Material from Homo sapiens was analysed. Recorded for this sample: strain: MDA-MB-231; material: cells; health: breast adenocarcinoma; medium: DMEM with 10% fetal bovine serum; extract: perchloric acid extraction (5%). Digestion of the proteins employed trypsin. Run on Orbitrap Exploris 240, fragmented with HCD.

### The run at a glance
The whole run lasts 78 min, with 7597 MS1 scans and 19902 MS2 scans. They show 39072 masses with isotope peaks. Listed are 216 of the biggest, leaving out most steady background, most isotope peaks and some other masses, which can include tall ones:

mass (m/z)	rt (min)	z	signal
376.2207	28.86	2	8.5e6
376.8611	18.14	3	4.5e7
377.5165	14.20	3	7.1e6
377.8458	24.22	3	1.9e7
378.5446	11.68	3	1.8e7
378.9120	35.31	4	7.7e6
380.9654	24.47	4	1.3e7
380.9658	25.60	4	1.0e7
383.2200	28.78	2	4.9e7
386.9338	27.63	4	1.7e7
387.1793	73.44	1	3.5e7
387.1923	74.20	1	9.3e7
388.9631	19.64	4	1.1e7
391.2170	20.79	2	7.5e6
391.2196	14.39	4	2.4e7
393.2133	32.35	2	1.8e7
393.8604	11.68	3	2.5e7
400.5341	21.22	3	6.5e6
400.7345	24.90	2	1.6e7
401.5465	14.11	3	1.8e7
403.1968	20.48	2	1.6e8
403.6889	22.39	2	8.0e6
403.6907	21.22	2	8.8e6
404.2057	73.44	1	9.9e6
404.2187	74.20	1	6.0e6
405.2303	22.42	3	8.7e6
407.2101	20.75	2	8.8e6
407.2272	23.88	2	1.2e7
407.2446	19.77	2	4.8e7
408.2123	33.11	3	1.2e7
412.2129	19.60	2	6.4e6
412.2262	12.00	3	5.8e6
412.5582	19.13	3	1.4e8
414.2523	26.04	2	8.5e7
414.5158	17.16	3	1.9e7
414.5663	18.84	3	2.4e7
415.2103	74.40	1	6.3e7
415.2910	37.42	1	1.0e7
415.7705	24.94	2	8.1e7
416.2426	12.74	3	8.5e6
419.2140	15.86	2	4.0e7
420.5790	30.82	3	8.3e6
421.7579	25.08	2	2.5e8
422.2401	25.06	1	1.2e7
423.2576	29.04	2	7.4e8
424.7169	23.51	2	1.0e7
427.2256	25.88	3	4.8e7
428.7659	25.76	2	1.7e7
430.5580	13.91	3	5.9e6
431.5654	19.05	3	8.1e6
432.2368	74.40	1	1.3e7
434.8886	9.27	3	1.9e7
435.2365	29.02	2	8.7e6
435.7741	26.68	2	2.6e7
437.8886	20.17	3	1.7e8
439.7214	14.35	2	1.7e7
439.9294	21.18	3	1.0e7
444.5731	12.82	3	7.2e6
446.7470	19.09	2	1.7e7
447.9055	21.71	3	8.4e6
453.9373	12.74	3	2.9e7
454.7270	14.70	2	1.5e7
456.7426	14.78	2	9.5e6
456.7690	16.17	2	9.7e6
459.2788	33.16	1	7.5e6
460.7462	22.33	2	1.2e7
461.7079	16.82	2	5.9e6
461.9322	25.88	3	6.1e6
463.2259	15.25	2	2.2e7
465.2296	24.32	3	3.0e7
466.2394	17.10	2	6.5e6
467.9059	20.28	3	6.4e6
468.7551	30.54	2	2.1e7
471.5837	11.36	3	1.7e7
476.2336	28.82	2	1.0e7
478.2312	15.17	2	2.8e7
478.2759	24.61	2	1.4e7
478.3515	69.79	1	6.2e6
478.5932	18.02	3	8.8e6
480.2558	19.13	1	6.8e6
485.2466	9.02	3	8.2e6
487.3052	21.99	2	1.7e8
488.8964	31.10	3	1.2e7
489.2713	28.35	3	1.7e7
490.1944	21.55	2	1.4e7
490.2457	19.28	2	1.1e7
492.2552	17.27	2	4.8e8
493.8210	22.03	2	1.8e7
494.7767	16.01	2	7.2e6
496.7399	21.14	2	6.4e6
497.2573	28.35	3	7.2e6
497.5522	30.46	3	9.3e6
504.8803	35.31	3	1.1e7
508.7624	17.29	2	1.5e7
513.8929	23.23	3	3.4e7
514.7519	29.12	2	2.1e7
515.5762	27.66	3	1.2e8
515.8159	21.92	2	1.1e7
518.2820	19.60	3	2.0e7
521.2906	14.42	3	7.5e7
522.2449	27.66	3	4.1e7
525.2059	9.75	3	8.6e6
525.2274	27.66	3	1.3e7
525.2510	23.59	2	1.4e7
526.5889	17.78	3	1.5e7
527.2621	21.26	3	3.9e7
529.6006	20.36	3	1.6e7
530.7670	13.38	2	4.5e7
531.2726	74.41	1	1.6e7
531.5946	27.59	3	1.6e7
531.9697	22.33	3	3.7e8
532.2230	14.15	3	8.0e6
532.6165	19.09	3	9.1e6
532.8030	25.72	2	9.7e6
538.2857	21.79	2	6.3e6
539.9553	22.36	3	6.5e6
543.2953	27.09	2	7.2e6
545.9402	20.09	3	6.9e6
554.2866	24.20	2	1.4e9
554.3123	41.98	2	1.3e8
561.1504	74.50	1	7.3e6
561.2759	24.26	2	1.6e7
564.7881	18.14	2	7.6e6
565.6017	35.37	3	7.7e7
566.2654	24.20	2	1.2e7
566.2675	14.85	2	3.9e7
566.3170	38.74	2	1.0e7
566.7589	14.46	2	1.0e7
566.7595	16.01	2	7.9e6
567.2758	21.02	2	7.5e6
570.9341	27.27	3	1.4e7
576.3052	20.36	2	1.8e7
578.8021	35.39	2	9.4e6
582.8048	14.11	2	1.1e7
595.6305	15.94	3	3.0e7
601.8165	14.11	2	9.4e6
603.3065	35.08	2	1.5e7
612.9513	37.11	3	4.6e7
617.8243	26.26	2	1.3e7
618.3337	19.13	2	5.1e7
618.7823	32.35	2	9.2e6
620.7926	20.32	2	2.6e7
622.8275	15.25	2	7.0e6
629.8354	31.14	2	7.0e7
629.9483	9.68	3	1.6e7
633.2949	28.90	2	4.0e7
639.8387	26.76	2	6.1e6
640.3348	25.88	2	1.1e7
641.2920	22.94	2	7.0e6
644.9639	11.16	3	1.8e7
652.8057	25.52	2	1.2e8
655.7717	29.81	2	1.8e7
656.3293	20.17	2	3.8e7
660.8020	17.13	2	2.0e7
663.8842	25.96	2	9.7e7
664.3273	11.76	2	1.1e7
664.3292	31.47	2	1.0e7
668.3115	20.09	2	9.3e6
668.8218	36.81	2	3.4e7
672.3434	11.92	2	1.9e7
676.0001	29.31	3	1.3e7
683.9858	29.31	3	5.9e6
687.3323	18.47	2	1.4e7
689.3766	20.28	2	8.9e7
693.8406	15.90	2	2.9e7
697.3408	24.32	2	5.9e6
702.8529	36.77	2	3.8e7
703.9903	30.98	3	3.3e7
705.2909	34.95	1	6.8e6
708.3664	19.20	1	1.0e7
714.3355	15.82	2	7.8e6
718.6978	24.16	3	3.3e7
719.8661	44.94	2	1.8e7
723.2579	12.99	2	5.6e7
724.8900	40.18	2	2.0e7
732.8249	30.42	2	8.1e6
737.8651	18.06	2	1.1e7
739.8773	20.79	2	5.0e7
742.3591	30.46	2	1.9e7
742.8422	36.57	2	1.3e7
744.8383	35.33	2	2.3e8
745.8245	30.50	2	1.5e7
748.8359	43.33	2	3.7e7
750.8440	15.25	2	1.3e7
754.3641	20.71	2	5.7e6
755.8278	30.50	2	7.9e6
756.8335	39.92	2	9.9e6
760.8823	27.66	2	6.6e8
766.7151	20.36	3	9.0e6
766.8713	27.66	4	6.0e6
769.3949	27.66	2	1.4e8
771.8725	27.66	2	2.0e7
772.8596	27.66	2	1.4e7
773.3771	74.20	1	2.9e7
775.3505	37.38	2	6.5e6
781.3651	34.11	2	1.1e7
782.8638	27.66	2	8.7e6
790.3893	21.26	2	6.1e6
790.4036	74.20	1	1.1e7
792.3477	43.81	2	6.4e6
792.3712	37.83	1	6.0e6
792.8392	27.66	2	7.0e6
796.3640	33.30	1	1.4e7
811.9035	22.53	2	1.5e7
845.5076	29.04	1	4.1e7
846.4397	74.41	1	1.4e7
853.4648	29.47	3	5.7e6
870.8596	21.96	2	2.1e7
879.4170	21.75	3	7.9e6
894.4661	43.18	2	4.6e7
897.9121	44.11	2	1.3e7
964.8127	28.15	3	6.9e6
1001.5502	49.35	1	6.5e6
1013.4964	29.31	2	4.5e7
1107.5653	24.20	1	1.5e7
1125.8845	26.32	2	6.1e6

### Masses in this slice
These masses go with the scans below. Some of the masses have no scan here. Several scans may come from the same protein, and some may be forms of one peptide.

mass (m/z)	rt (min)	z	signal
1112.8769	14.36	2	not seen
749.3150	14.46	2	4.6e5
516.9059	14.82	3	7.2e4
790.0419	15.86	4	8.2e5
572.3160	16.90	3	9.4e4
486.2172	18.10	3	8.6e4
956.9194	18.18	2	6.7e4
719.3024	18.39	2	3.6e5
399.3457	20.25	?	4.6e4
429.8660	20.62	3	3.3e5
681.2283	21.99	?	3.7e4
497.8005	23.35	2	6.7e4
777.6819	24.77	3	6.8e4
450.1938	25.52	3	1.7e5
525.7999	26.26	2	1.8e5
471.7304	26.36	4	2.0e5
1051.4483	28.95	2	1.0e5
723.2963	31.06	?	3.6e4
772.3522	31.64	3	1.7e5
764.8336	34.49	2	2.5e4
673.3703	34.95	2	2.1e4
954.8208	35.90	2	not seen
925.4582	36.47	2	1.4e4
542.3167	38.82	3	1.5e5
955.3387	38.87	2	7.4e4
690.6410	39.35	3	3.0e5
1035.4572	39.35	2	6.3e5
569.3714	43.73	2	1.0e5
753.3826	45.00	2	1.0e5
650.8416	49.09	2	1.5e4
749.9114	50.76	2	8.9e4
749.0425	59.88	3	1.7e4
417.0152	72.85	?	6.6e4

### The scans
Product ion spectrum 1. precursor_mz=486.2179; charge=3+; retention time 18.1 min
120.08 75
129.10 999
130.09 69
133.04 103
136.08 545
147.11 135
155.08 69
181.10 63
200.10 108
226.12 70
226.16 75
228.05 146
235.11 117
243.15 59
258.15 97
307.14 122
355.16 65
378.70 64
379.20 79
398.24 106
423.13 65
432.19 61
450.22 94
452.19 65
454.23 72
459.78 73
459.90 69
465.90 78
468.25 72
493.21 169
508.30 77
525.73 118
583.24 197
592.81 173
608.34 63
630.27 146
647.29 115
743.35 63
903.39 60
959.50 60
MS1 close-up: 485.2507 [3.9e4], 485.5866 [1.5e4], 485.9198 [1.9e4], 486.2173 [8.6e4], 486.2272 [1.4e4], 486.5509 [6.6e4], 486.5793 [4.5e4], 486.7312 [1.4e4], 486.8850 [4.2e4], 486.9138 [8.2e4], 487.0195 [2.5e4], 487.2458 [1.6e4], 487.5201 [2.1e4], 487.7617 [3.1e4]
Ranking: {"YKDFC[+57.0215]IHGEC[+57.0215]K": "confident"}
Protein: Proheparin-binding EGF-like growth factor (HBEGF, Q99075)
Matched peaks: 120.08 imm(F), 129.10 y(1)-H2O, 130.09 y(1)-NH3, 133.04 imm(C(cam)), 136.08 imm(Y), 147.11 y(1), 307.14 y(2), 379.20 a(3), 423.13 internal DFC[+57.0215], 452.19 y(7)++, 493.21 y(4), 525.73 y(8)++, 583.24 y(9)++, 630.27 y(5), 647.29 y(10)++, 743.35 y(6), 903.39 y(7)

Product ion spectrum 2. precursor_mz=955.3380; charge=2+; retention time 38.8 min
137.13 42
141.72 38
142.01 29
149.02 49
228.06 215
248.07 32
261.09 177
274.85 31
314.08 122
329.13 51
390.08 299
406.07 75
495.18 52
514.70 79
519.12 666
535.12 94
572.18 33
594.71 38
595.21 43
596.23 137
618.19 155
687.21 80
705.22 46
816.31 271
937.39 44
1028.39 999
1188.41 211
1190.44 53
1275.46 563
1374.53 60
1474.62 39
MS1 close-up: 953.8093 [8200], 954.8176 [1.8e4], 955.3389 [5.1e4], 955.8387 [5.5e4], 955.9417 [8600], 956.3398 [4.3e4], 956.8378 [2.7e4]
Ranking: {"C[+57.0215]DMEVSC[+57.0215]PDGYTC[+57.0215]C[+57.0215]R": "confident"}
Protein: Progranulin (GRN, P28799)
Matched peaks: 248.07 a(2), 261.09 internal ME, 495.18 y(3), 514.70 y(8)++, 594.71 y(9)++, 595.21 y(9)++ isotope, 596.23 y(4), 816.31 y(6), 1028.39 y(8), 1188.41 y(9), 1275.46 y(10), 1374.53 y(11)

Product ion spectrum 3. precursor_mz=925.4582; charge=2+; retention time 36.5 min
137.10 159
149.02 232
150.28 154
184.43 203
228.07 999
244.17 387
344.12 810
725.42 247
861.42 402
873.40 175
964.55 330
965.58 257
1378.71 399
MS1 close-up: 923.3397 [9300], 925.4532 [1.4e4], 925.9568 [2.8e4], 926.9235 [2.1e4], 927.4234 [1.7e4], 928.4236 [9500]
Ranking: {"GAPMDPTESPAAPEAALPK": "probable"}
Protein: Cyclic GMP-AMP synthase (CGAS, Q8N884)
Matched peaks: 244.17 y(2), 344.12 internal PMD, 725.42 y(7), 861.42 y(17)++, 964.55 y(10), 1378.71 y(14)

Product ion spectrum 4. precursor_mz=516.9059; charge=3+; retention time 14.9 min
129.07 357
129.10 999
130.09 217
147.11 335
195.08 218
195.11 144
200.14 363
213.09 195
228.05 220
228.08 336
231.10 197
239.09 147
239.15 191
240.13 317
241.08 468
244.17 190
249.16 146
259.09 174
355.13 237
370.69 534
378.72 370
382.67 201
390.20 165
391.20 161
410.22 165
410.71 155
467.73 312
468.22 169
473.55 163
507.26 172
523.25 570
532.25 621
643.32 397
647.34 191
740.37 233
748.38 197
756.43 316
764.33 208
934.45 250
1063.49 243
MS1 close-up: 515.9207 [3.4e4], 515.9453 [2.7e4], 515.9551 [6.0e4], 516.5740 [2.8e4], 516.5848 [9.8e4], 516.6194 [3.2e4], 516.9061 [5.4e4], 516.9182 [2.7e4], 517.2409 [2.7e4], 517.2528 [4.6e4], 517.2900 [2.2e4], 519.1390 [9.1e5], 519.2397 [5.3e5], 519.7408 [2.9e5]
Ranking: {"EENIEDATEKGGEK": "confident"}
Protein: High mobility group nucleosome-binding domain-containing protein 5 (HMGN5, P82970)
Matched peaks: 129.10 y(1)-H2O, 130.09 y(1)-NH3, 147.11 y(1), 231.10 a(2), 241.08 b(2)-H2O, 259.09 b(2), 355.13 b(3)-H2O, 390.20 y(4), 410.22 y(8)++, 467.73 y(9)++, 523.25 y(10)-H2O++, 532.25 y(10)++, 647.34 y(6), 748.38 y(7), 934.45 y(9), 1063.49 y(10)

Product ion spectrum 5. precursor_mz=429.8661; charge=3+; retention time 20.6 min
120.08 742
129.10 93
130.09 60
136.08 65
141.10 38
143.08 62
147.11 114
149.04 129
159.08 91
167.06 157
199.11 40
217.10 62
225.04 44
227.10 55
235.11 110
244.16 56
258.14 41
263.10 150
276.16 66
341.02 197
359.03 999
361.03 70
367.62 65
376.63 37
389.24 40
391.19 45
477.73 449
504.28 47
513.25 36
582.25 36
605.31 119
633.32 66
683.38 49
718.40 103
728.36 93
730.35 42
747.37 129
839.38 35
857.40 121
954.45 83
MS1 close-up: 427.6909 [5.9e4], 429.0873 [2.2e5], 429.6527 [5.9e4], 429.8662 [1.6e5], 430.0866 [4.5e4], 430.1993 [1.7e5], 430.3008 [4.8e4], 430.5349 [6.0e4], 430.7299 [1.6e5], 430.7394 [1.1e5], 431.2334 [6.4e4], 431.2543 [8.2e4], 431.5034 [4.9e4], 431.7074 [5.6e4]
Ranking: {"FDAPEDSHLEK": "confident"}
Protein: Succinate dehydrogenase assembly factor 4, mitochondrial (SDHAF4, Q5VUM1)
Matched peaks: 120.08 imm(F), 129.10 y(1)-H2O, 130.09 y(1)-NH3, 147.11 y(1), 199.11 internal PE-CO, 227.10 internal PE, 235.11 a(2), 258.14 y(2)-H2O, 263.10 b(2), 276.16 y(2), 389.24 y(3), 477.73 y(8)++, 513.25 y(9)++, 728.36 y(6), 839.38 y(7)-H2O, 857.40 y(7), 954.45 y(8)

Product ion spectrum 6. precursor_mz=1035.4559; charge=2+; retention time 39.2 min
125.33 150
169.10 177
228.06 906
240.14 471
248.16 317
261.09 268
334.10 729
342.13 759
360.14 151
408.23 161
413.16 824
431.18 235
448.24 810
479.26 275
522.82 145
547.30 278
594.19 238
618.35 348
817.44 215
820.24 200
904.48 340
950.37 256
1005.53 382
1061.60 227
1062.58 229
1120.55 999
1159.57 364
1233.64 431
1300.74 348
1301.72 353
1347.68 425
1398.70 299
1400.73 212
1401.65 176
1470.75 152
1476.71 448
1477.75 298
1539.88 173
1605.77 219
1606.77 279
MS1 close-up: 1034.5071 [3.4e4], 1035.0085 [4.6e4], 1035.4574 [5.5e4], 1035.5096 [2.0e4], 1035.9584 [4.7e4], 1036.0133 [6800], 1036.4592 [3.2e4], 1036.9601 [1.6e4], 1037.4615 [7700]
Ranking: {"SDMMEENIDTSAQAVAETK": "confident"}
Protein: High mobility group nucleosome-binding domain-containing protein 5 (HMGN5, P82970)
Matched peaks: 248.16 y(2), 261.09 internal ME, 334.10 b(3), 448.24 y(4), 547.30 y(5), 594.19 b(5), 618.35 y(6), 817.44 y(8), 820.24 b(7)-NH3, 904.48 y(9), 950.37 b(8), 1005.53 y(10), 1120.55 y(11), 1233.64 y(12), 1347.68 y(13), 1476.71 y(14), 1605.77 y(15), 1606.77 y(15) isotope

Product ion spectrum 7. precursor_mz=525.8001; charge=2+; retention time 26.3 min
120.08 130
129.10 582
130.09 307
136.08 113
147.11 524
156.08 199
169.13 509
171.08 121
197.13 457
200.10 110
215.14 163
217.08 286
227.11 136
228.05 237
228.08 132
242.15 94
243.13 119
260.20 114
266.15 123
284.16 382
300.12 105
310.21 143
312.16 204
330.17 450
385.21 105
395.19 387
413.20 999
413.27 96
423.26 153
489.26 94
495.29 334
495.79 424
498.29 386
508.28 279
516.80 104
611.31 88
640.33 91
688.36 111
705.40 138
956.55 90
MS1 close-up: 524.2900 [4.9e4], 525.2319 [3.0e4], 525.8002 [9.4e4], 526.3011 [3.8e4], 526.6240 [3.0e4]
Ranking: unidentified

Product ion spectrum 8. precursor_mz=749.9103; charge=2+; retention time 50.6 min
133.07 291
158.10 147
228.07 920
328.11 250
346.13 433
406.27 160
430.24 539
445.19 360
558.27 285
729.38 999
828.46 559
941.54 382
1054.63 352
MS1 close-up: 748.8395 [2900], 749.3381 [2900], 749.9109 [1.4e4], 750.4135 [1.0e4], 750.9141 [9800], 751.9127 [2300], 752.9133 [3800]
Ranking: {"DTEVLLVGLEPGTR": "probable"}
Protein: Receptor-type tyrosine-protein phosphatase eta (PTPRJ, Q12913)
Matched peaks: 328.11 b(3)-H2O, 346.13 b(3), 430.24 y(4), 445.19 b(4), 558.27 b(5), 729.38 y(7), 828.46 y(8), 941.54 y(9), 1054.63 y(10)

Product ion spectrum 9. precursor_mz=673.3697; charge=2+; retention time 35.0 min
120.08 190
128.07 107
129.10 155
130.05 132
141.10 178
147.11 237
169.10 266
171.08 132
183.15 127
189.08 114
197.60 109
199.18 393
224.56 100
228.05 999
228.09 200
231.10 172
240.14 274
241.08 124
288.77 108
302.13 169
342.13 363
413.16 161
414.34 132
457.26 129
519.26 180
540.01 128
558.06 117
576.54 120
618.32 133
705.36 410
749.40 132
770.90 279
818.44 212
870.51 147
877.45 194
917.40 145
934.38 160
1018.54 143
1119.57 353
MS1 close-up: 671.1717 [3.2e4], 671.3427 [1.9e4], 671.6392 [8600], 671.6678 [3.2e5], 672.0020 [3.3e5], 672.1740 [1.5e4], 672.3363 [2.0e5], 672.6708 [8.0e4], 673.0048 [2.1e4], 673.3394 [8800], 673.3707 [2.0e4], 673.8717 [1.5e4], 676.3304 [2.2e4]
Ranking: {"LITEALSVSQER": "confident"}
Protein: Histone H1t (H1-6, P22492)
Matched peaks: 199.18 a(2), 302.13 internal TEA, 457.26 b(4), 519.26 y(4), 618.32 y(5), 705.36 y(6), 818.44 y(7), 1119.57 y(10)

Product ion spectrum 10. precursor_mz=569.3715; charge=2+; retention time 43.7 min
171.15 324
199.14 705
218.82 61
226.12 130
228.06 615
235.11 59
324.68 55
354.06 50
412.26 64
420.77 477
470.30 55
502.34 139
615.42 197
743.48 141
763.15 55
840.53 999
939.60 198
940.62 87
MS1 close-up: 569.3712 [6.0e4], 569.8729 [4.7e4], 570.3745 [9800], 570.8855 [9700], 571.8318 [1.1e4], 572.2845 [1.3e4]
Ranking: {"VVVPQIIITR": "confident"}
Protein: Spermatogenesis-associated protein 33 (SPATA33, Q96N06)
Matched peaks: 171.15 a(2), 199.14 b(2), 226.12 internal PQ, 412.26 y(7)-NH3++, 420.77 y(7)++, 470.30 y(8)++, 502.34 y(4), 615.42 y(5), 743.48 y(6), 840.53 y(7), 939.60 y(8)

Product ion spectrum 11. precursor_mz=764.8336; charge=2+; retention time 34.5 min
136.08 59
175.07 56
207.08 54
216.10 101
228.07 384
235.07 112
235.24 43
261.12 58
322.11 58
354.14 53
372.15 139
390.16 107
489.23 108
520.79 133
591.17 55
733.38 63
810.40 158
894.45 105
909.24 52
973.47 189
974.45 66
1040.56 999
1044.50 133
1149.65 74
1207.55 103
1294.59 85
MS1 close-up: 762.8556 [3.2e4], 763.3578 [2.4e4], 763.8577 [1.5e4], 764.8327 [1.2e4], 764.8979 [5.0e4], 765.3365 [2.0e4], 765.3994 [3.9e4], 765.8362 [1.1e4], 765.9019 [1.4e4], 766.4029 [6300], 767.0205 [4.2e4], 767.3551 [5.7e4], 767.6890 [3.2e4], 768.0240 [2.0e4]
Ranking: {"SM[+15.9949]SC[+57.0215]EESNIGAISK": "possible"}
Protein: Rho GTPase-activating protein 11A (ARHGAP11A, Q6P4F7), if the peptide is right
Matched peaks: 207.08 a(2), 235.07 b(2), 322.11 b(3), 1207.55 y(11), 1294.59 y(12)

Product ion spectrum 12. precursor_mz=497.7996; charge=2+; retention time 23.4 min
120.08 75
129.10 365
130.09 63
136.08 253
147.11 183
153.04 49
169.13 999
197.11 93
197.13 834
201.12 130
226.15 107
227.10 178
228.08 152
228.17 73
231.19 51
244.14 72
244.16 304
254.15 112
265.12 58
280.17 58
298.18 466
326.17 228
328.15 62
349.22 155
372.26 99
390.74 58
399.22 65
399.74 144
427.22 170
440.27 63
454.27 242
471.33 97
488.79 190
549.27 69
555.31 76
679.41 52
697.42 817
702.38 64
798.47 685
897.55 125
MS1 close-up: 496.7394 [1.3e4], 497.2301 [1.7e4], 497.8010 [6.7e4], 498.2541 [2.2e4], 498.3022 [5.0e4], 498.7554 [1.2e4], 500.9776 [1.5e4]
Ranking: {"PVTPEVKPK": "confident"}
Protein: High mobility group nucleosome-binding domain-containing protein 5 (HMGN5, P82970)
Matched peaks: 129.10 y(1)-H2O, 130.09 y(1)-NH3, 147.11 y(1), 169.13 a(2), 197.13 b(2), 201.12 internal VT, 226.15 y(2)-H2O, 227.10 internal PE, 228.17 internal VK, 244.16 y(2), 280.17 b(3)-H2O, 298.18 b(3), 326.17 internal PEV, 349.22 y(6)++, 372.26 y(3), 390.74 y(7)-H2O++, 399.74 y(7)++, 427.22 internal VTPE, 440.27 y(8)-H2O++, 454.27 internal PEVK, 471.33 y(4), 488.79 parent-H2O++, 679.41 y(6)-H2O, 697.42 y(6), 798.47 y(7), 897.55 y(8)

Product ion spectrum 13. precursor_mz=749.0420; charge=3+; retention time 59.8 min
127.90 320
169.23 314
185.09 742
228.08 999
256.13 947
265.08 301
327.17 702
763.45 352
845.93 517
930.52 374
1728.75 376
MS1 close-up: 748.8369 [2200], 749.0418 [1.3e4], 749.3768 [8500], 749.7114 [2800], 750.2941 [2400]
Ranking: {"[+42.0106]-AAAAASAPQQLSDEELFSQLR": "possible"}
Protein: Inner nuclear membrane protein Man1 (LEMD3, Q9Y2U8), if the peptide is right
Matched peaks: 185.09 b(2), 256.13 b(3), 327.17 b(4), 763.45 y(6)

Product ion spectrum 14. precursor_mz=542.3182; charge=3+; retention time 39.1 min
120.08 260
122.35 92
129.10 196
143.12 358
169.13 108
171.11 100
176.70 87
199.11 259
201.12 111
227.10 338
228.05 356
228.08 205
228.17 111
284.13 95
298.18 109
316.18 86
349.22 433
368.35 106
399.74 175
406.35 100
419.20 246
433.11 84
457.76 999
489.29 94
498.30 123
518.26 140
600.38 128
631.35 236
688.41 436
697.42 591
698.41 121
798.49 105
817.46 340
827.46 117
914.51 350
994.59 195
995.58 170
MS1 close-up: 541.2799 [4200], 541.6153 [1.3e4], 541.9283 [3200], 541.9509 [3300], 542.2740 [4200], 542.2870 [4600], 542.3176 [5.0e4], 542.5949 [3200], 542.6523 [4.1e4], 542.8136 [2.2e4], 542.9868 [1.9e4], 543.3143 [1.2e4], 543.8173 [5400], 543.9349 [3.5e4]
Against scan 12, this peptide measures about 630.35 Da heavier. The peaks in common include that scan's y(6), y(6)++, y(7) and y(7)++. Shifted by that mass: that scan's b(2) to 827.46 (b(8) here).
Ranking: {"LSAM[+15.9949]LVPVTPEVKPK": "probable"}
Protein: High mobility group nucleosome-binding domain-containing protein 5 (HMGN5, P82970)
Matched peaks: 129.10 y(1)-H2O, 201.12 b(2), 298.18 internal PVT, 349.22 y(6)++, 399.74 y(7)++, 419.20 b(4), 489.29 y(9)-NH3++, 600.38 y(5), 631.35 b(6), 697.42 y(6), 798.49 y(7), 827.46 b(8), 994.59 y(9)

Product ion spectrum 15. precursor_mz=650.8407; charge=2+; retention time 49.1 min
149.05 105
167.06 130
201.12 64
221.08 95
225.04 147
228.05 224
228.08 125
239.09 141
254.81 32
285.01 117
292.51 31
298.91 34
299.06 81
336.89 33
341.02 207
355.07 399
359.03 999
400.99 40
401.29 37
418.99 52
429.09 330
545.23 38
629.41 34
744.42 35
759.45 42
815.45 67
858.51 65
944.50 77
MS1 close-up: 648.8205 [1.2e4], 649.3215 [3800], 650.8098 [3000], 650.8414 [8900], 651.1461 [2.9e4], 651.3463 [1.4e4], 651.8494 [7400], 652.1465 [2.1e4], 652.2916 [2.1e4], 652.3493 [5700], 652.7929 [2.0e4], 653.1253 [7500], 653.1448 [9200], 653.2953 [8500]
Ranking: {"DLQEADLDLLR": "probable"}
Protein: Proheparin-binding EGF-like growth factor (HBEGF, Q99075)
Matched peaks: 201.12 a(2), 401.29 y(3), 629.41 y(5), 744.42 y(6), 815.45 y(7), 944.50 y(8)

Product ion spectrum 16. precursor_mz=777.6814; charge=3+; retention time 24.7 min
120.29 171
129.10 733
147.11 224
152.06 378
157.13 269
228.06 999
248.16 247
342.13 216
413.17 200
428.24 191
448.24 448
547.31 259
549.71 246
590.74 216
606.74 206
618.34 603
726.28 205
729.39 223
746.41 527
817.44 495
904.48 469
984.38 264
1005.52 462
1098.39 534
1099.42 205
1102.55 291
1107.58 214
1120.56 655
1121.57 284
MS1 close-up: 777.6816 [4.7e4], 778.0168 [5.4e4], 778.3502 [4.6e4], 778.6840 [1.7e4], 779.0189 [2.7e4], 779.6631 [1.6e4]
Relative to scan 6, this peptide measures about 261.13 Da heavier. Recurring here: that scan's y(2), y(4), y(5), y(6), y(8), y(9), y(10) and y(11).
Ranking: {"TKSDM[+15.9949]M[+15.9949]EENIDTSAQAVAETK": "confident"}
Protein: High mobility group nucleosome-binding domain-containing protein 5 (HMGN5, P82970)
Matched peaks: 129.10 y(1)-H2O, 147.11 y(1), 248.16 y(2), 448.24 y(4), 547.31 y(5), 549.71 b(9)++, 618.34 y(6), 726.28 b(6), 746.41 y(7), 817.44 y(8), 904.48 y(9), 984.38 b(8), 1005.52 y(10), 1098.39 b(9), 1102.55 y(11)-H2O, 1120.56 y(11)

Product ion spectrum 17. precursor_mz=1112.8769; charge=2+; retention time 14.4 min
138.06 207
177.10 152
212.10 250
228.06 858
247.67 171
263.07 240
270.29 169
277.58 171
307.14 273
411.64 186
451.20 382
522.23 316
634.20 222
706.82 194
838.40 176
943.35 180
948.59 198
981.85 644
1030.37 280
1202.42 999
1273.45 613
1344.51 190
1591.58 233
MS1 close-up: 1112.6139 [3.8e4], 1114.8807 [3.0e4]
Ranking: {"M[+15.9949]DPNC[+57.0215]SC[+57.0215]AAGDSC[+57.0215]TC[+57.0215]AGSC[+57.0215]K": "confident"}
Protein: Metallothionein-2 (MT2A, P02795)
Matched peaks: 212.10 internal PN, 263.07 b(2), 307.14 y(2), 451.20 y(4), 522.23 y(5), 634.20 b(5), 943.35 y(8), 981.85 y(18)++, 1030.37 y(9), 1202.42 y(11), 1273.45 y(12), 1344.51 y(13), 1591.58 y(15)

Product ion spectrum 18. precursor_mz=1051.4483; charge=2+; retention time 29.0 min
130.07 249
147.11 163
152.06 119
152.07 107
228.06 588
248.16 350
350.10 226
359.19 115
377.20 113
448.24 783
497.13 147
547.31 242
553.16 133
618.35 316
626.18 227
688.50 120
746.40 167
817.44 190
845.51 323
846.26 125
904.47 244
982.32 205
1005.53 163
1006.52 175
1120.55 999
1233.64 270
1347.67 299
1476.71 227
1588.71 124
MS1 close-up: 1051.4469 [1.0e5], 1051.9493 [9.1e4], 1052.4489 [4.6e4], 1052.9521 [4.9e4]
Compared with scan 6, the neutral mass is about 31.98 Da heavier. Recurring here: scan 6's y(6), y(8), y(9), y(10), y(11), y(12), y(13) and y(14). Shifted by that mass: scan 6's b(5) to 626.18.
Ranking: {"SDM[+15.9949]M[+15.9949]EENIDTSAQAVAETK": "confident"}
Protein: High mobility group nucleosome-binding domain-containing protein 5 (HMGN5, P82970)
Matched peaks: 147.11 y(1), 248.16 y(2), 350.10 b(3), 359.19 y(3)-H2O, 377.20 y(3), 448.24 y(4), 497.13 b(4), 547.31 y(5), 553.16 internal M[+15.9949]M[+15.9949]EE, 618.35 y(6), 626.18 b(5), 746.40 y(7), 817.44 y(8), 904.47 y(9), 1005.53 y(10), 1120.55 y(11), 1233.64 y(12), 1347.67 y(13), 1476.71 y(14), 1588.71 y(15)-NH3

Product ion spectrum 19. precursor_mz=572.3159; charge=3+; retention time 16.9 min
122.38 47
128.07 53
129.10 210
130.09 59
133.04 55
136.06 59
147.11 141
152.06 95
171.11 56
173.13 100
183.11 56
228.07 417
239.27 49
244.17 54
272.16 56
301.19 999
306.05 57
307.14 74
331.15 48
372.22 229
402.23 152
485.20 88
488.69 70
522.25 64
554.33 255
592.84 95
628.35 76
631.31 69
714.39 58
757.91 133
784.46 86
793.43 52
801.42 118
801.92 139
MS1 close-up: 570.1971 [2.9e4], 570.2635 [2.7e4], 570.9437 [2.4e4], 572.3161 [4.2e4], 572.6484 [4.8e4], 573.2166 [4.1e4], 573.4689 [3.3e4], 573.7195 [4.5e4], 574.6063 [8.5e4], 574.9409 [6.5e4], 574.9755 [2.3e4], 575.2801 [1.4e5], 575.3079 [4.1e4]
Ranking: {"ISSATASGQKPTTLPQK": "confident"}
Protein: Tubulin polyglutamylase TTLL5 (TTLL5, Q6EMB2)
Matched peaks: 129.10 y(1)-H2O, 130.09 y(1)-NH3, 147.11 y(1), 173.13 a(2), 183.11 b(2)-H2O, 372.22 y(3), 592.84 y(11)++, 628.35 y(12)++, 714.39 y(14)++, 757.91 y(15)++, 784.46 y(7), 801.42 y(16)++, 801.92 y(16)++ isotope

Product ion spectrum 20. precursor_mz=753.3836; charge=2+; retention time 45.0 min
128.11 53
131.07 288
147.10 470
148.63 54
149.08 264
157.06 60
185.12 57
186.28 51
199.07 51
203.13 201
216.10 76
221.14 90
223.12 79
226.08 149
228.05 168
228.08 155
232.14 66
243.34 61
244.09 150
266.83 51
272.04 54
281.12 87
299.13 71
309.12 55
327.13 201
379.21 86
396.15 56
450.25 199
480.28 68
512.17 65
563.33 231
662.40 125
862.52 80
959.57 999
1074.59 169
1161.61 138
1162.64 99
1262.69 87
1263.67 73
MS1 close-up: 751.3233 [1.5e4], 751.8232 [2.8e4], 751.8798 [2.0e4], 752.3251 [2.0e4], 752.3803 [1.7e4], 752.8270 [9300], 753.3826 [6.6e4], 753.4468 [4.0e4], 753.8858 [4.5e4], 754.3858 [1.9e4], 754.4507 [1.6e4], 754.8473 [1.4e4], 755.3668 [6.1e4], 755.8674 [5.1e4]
Ranking: {"ENTSDPSLVIAFGR": "confident"}
Protein: Lysosome-associated membrane glycoprotein 1 (LAMP1, P11279)
Matched peaks: 216.10 a(2), 226.08 b(2)-H2O, 232.14 y(2), 244.09 b(2), 327.13 b(3)-H2O, 379.21 y(3), 450.25 y(4), 480.28 y(9)++, 563.33 y(5), 662.40 y(6), 862.52 y(8), 959.57 y(9), 1074.59 y(10), 1161.61 y(11), 1262.69 y(12)

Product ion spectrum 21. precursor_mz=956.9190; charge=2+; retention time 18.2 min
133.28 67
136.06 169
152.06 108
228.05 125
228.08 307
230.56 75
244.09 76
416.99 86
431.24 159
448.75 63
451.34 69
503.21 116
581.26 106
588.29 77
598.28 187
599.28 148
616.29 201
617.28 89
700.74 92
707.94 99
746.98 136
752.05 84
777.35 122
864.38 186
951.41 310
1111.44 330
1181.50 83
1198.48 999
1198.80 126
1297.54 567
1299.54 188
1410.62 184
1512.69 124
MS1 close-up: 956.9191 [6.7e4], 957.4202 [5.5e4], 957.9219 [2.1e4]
Ranking: {"ASNETLVSC[+57.0215]SSSGSDQQR": "probable"}
Protein: Spermatogenesis-associated protein 33 (SPATA33, Q96N06)
Matched peaks: 244.09 internal NE, 431.24 y(3), 503.21 b(5), 598.28 b(6)-H2O, 616.29 b(6), 777.35 y(7), 864.38 y(8), 951.41 y(9), 1111.44 y(10), 1198.48 y(11), 1297.54 y(12), 1410.62 y(13)

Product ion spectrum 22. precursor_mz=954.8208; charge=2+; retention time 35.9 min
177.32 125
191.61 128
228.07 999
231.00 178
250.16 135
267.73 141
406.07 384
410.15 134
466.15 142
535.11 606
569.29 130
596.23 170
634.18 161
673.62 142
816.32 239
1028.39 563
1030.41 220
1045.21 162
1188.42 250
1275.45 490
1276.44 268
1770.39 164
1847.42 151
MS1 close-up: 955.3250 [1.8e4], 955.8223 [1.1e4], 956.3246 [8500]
Relative to scan 2, this peptide measures about 1.03 Da lighter. The peaks in common include scan 2's y(4), y(6), y(8), y(9) and y(10).
Ranking: {"C[+39.9949]DM[+15.9949]EVSC[+57.0215]PDGYTC[+57.0215]C[+57.0215]R": "likely"}
Protein: Progranulin (GRN, P28799), if the peptide is right
Matched peaks: 406.07 b(3), 535.11 b(4), 596.23 y(4), 634.18 b(5), 816.32 y(6), 1028.39 y(8), 1188.42 y(9), 1275.45 y(10)

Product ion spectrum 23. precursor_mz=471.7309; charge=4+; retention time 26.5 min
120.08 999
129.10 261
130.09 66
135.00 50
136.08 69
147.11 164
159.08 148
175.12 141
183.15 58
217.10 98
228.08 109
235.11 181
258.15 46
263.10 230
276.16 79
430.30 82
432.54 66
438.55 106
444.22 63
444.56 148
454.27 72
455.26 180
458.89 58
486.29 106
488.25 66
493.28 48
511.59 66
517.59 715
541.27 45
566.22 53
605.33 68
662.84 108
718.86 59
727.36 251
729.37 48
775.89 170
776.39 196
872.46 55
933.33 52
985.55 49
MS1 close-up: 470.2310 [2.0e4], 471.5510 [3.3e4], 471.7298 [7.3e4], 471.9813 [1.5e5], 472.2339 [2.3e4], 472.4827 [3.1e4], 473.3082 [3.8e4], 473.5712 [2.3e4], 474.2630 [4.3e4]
Relative to scan 5, this peptide measures about 596.32 Da heavier. Shared peaks include that scan's b(2), y(1) and y(2). Moved by the same mass, divided by the ion's charge: scan 5's y(3) to 985.55 (y(8) here), y(8)++ to 775.89 (y(13)++ here).
Ranking: {"FDAPEDSHLEKEPLEK": "confident"}
Protein: Succinate dehydrogenase assembly factor 4, mitochondrial (SDHAF4, Q5VUM1)
Matched peaks: 120.08 imm(F), 129.10 y(1)-H2O, 130.09 y(1)-NH3, 147.11 y(1), 235.11 a(2), 258.15 y(2)-H2O, 263.10 b(2), 276.16 y(2), 486.29 y(4), 493.28 y(8)++, 517.59 y(13)+++, 541.27 y(14)+++, 566.22 internal PEDSH, 605.33 y(10)++, 662.84 y(11)++, 727.36 y(12)++, 775.89 y(13)++, 776.39 y(13)++ isotope, 985.55 y(8)

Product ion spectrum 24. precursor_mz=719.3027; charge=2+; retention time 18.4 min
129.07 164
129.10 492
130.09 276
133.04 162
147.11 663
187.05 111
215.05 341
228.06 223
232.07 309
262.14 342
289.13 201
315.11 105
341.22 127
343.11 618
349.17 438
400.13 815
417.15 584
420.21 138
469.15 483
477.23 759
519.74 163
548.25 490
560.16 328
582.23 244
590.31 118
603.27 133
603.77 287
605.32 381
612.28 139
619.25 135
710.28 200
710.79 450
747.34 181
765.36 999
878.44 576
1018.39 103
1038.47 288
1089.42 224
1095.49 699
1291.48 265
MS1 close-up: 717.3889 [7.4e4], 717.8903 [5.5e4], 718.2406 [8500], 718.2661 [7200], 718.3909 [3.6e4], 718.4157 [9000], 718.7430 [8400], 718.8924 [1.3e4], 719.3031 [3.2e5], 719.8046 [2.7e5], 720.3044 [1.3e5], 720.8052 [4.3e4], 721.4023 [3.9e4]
Ranking: {"C[+39.9949]AQGC[+57.0215]IC[+57.0215]KGASDK": "likely"}
Protein: Metallothionein-2 (MT2A, P02795), if the peptide is right
Matched peaks: 129.07 internal GA, 129.10 y(1)-H2O, 130.09 y(1)-NH3, 133.04 imm(C(cam)), 147.11 y(1), 187.05 a(2), 215.05 b(2), 262.14 y(2), 289.13 internal C[+57.0215]K, 315.11 a(3), 343.11 b(3), 349.17 y(3), 400.13 b(4), 417.15 internal AQGC[+57.0215], 420.21 y(4), 477.23 y(5), 519.74 y(9)++, 548.25 y(10)++, 560.16 b(5), 603.27 y(11)-H2O++, 603.77 y(11)-NH3++, 605.32 y(6), 612.28 y(11)++, 710.79 parent-NH3++, 765.36 y(7), 878.44 y(8), 1018.39 b(9), 1038.47 y(9), 1089.42 b(10), 1095.49 y(10), 1291.48 b(12)

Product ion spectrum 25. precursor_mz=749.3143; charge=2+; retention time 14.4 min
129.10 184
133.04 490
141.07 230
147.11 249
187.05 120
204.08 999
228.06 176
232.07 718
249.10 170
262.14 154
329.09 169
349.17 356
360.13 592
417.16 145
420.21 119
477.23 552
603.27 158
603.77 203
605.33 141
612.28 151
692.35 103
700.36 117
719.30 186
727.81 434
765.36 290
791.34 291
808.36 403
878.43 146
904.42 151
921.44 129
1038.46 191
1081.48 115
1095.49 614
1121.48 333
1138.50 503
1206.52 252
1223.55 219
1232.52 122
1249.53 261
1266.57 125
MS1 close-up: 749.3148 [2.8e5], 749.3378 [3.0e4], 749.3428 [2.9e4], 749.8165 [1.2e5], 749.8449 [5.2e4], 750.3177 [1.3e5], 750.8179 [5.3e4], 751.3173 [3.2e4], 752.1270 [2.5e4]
Ranking: {"C[+57.0215]AQGC[+57.0215]IC[+57.0215]K[+43.0058]GASDK": "probable"}
Protein: Metallothionein-2 (MT2A, P02795)
Matched peaks: 129.10 y(1)-H2O, 133.04 a(1), 147.11 y(1), 204.08 a(2), 232.07 b(2), 262.14 y(2), 349.17 y(3), 360.13 b(3), 417.16 b(4), 420.21 y(4), 477.23 y(5), 791.34 y(7)-NH3, 808.36 y(7), 904.42 y(8)-NH3, 921.44 y(8), 1081.48 y(9), 1121.48 y(10)-NH3, 1138.50 y(10), 1249.53 y(11)-NH3, 1266.57 y(11)

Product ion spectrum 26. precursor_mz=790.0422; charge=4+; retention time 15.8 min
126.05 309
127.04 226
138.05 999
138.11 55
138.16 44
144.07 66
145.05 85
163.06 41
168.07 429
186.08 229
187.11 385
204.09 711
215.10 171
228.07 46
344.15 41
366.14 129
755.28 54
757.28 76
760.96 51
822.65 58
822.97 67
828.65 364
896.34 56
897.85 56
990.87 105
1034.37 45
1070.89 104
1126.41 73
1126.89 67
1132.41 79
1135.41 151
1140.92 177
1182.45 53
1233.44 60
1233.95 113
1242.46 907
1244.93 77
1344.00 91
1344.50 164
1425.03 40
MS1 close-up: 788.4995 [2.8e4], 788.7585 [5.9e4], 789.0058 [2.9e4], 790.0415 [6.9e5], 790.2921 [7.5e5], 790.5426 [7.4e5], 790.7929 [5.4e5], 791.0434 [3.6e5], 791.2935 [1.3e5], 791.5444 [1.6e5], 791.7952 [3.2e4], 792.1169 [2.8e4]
Ranking: none found

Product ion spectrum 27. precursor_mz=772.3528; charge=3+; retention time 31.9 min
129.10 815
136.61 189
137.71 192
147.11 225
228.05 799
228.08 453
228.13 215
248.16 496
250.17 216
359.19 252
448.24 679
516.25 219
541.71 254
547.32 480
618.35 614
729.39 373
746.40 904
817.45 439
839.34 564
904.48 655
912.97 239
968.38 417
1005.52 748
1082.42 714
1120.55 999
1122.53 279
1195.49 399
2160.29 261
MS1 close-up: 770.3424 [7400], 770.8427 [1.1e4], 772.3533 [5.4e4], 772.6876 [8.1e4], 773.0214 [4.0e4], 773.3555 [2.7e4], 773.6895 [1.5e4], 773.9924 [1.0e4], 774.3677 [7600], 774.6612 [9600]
Relative to scan 16, this peptide measures about 15.99 Da lighter. The peaks in common include that scan's y(4), y(5), y(6), y(7), y(8), y(9), y(10) and y(11). Shifted by that mass, divided by the ion's charge: scan 16's b(8) to 968.38, b(9) to 1082.42, b(9)++ to 541.71.
Ranking: {"TKSDM[+15.9949]MEENIDTSAQAVAETK": "possible", "TKSDMM[+15.9949]EENIDTSAQAVAETK": "possible"}
These differ only in where the modification sits.
Protein: High mobility group nucleosome-binding domain-containing protein 5 (HMGN5, P82970)
Matched peaks, taking the likeliest candidate: 129.10 y(1)-H2O, 147.11 y(1), 228.13 internal NI, 248.16 y(2), 359.19 y(3)-H2O, 448.24 y(4), 541.71 b(9)++, 547.32 y(5), 618.35 y(6), 746.40 y(7), 817.45 y(8), 839.34 b(7), 904.48 y(9), 968.38 b(8), 1005.52 y(10), 1082.42 b(9), 1120.55 y(11), 1195.49 b(10)

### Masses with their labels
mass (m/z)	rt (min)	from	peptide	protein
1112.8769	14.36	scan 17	M[+15.9949]DPNC[+57.0215]SC[+57.0215]AAGDSC[+57.0215]TC[+57.0215]AGSC[+57.0215]K	MT2A
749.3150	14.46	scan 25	C[+57.0215]AQGC[+57.0215]IC[+57.0215]K[+43.0058]GASDK	MT2A
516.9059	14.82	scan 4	EENIEDATEKGGEK	HMGN5
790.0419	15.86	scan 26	unassigned	-
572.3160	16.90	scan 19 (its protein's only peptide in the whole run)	ISSATASGQKPTTLPQK	TTLL5 (rests on one peptide)
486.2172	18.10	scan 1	YKDFC[+57.0215]IHGEC[+57.0215]K	HBEGF
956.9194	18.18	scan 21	ASNETLVSC[+57.0215]SSSGSDQQR	SPATA33
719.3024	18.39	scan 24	C[+39.9949]AQGC[+57.0215]IC[+57.0215]KGASDK (uncertain)	MT2A, if the peptide is right
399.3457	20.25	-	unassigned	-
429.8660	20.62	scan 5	FDAPEDSHLEK	SDHAF4
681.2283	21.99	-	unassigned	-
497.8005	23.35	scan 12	PVTPEVKPK	HMGN5
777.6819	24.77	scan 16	TKSDM[+15.9949]M[+15.9949]EENIDTSAQAVAETK	HMGN5
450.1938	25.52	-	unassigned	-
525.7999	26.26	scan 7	unassigned	-
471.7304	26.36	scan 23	FDAPEDSHLEKEPLEK	SDHAF4
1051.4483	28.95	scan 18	SDM[+15.9949]M[+15.9949]EENIDTSAQAVAETK	HMGN5
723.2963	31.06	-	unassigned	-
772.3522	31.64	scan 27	TKSDM[+15.9949]MEENIDTSAQAVAETK (site uncertain)	HMGN5
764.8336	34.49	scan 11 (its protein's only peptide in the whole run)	SM[+15.9949]SC[+57.0215]EESNIGAISK (uncertain)	ARHGAP11A, if the peptide is right (rests on one peptide)
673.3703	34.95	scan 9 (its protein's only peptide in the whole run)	LITEALSVSQER	H1-6 (rests on one peptide)
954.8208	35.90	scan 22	C[+39.9949]DM[+15.9949]EVSC[+57.0215]PDGYTC[+57.0215]C[+57.0215]R (uncertain)	GRN, if the peptide is right
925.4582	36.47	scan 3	GAPMDPTESPAAPEAALPK	CGAS
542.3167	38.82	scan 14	LSAM[+15.9949]LVPVTPEVKPK	HMGN5
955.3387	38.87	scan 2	C[+57.0215]DMEVSC[+57.0215]PDGYTC[+57.0215]C[+57.0215]R	GRN
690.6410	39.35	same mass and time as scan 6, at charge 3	SDMMEENIDTSAQAVAETK	HMGN5
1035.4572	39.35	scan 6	SDMMEENIDTSAQAVAETK	HMGN5
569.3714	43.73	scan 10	VVVPQIIITR	SPATA33
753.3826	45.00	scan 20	ENTSDPSLVIAFGR	LAMP1
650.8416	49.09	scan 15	DLQEADLDLLR	HBEGF
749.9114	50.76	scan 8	DTEVLLVGLEPGTR	PTPRJ
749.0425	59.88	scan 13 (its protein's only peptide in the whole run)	[+42.0106]-AAAAASAPQQLSDEELFSQLR (uncertain)	LEMD3, if the peptide is right (rests on one peptide)
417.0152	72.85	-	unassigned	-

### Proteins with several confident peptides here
- Scans 1 and 15: 2 peptides of Proheparin-binding EGF-like growth factor (HBEGF, Q99075). These scans cover residues 63-73 and 112-122 of its 208 residues.
- Scans 4, 6, 12, 14, 16, 18 and 27: 5 peptides of High mobility group nucleosome-binding domain-containing protein 5 (HMGN5, P82970). These scans cover residues 23-37, 47-67 and 102-115 of its 282 residues.
- Scans 5 and 23: 2 peptides of Succinate dehydrogenase assembly factor 4, mitochondrial (SDHAF4, Q5VUM1). These scans cover residues 58-73 of its 108 residues.
- Scans 10 and 21: 2 peptides of Spermatogenesis-associated protein 33 (SPATA33, Q96N06). These scans cover residues 83-110 of its 139 residues.
- Scans 17 and 25: 2 peptides of Metallothionein-2 (MT2A, P02795). These scans cover residues 1-20 and 44-56 of its 61 residues. Scan 24 may belong here too.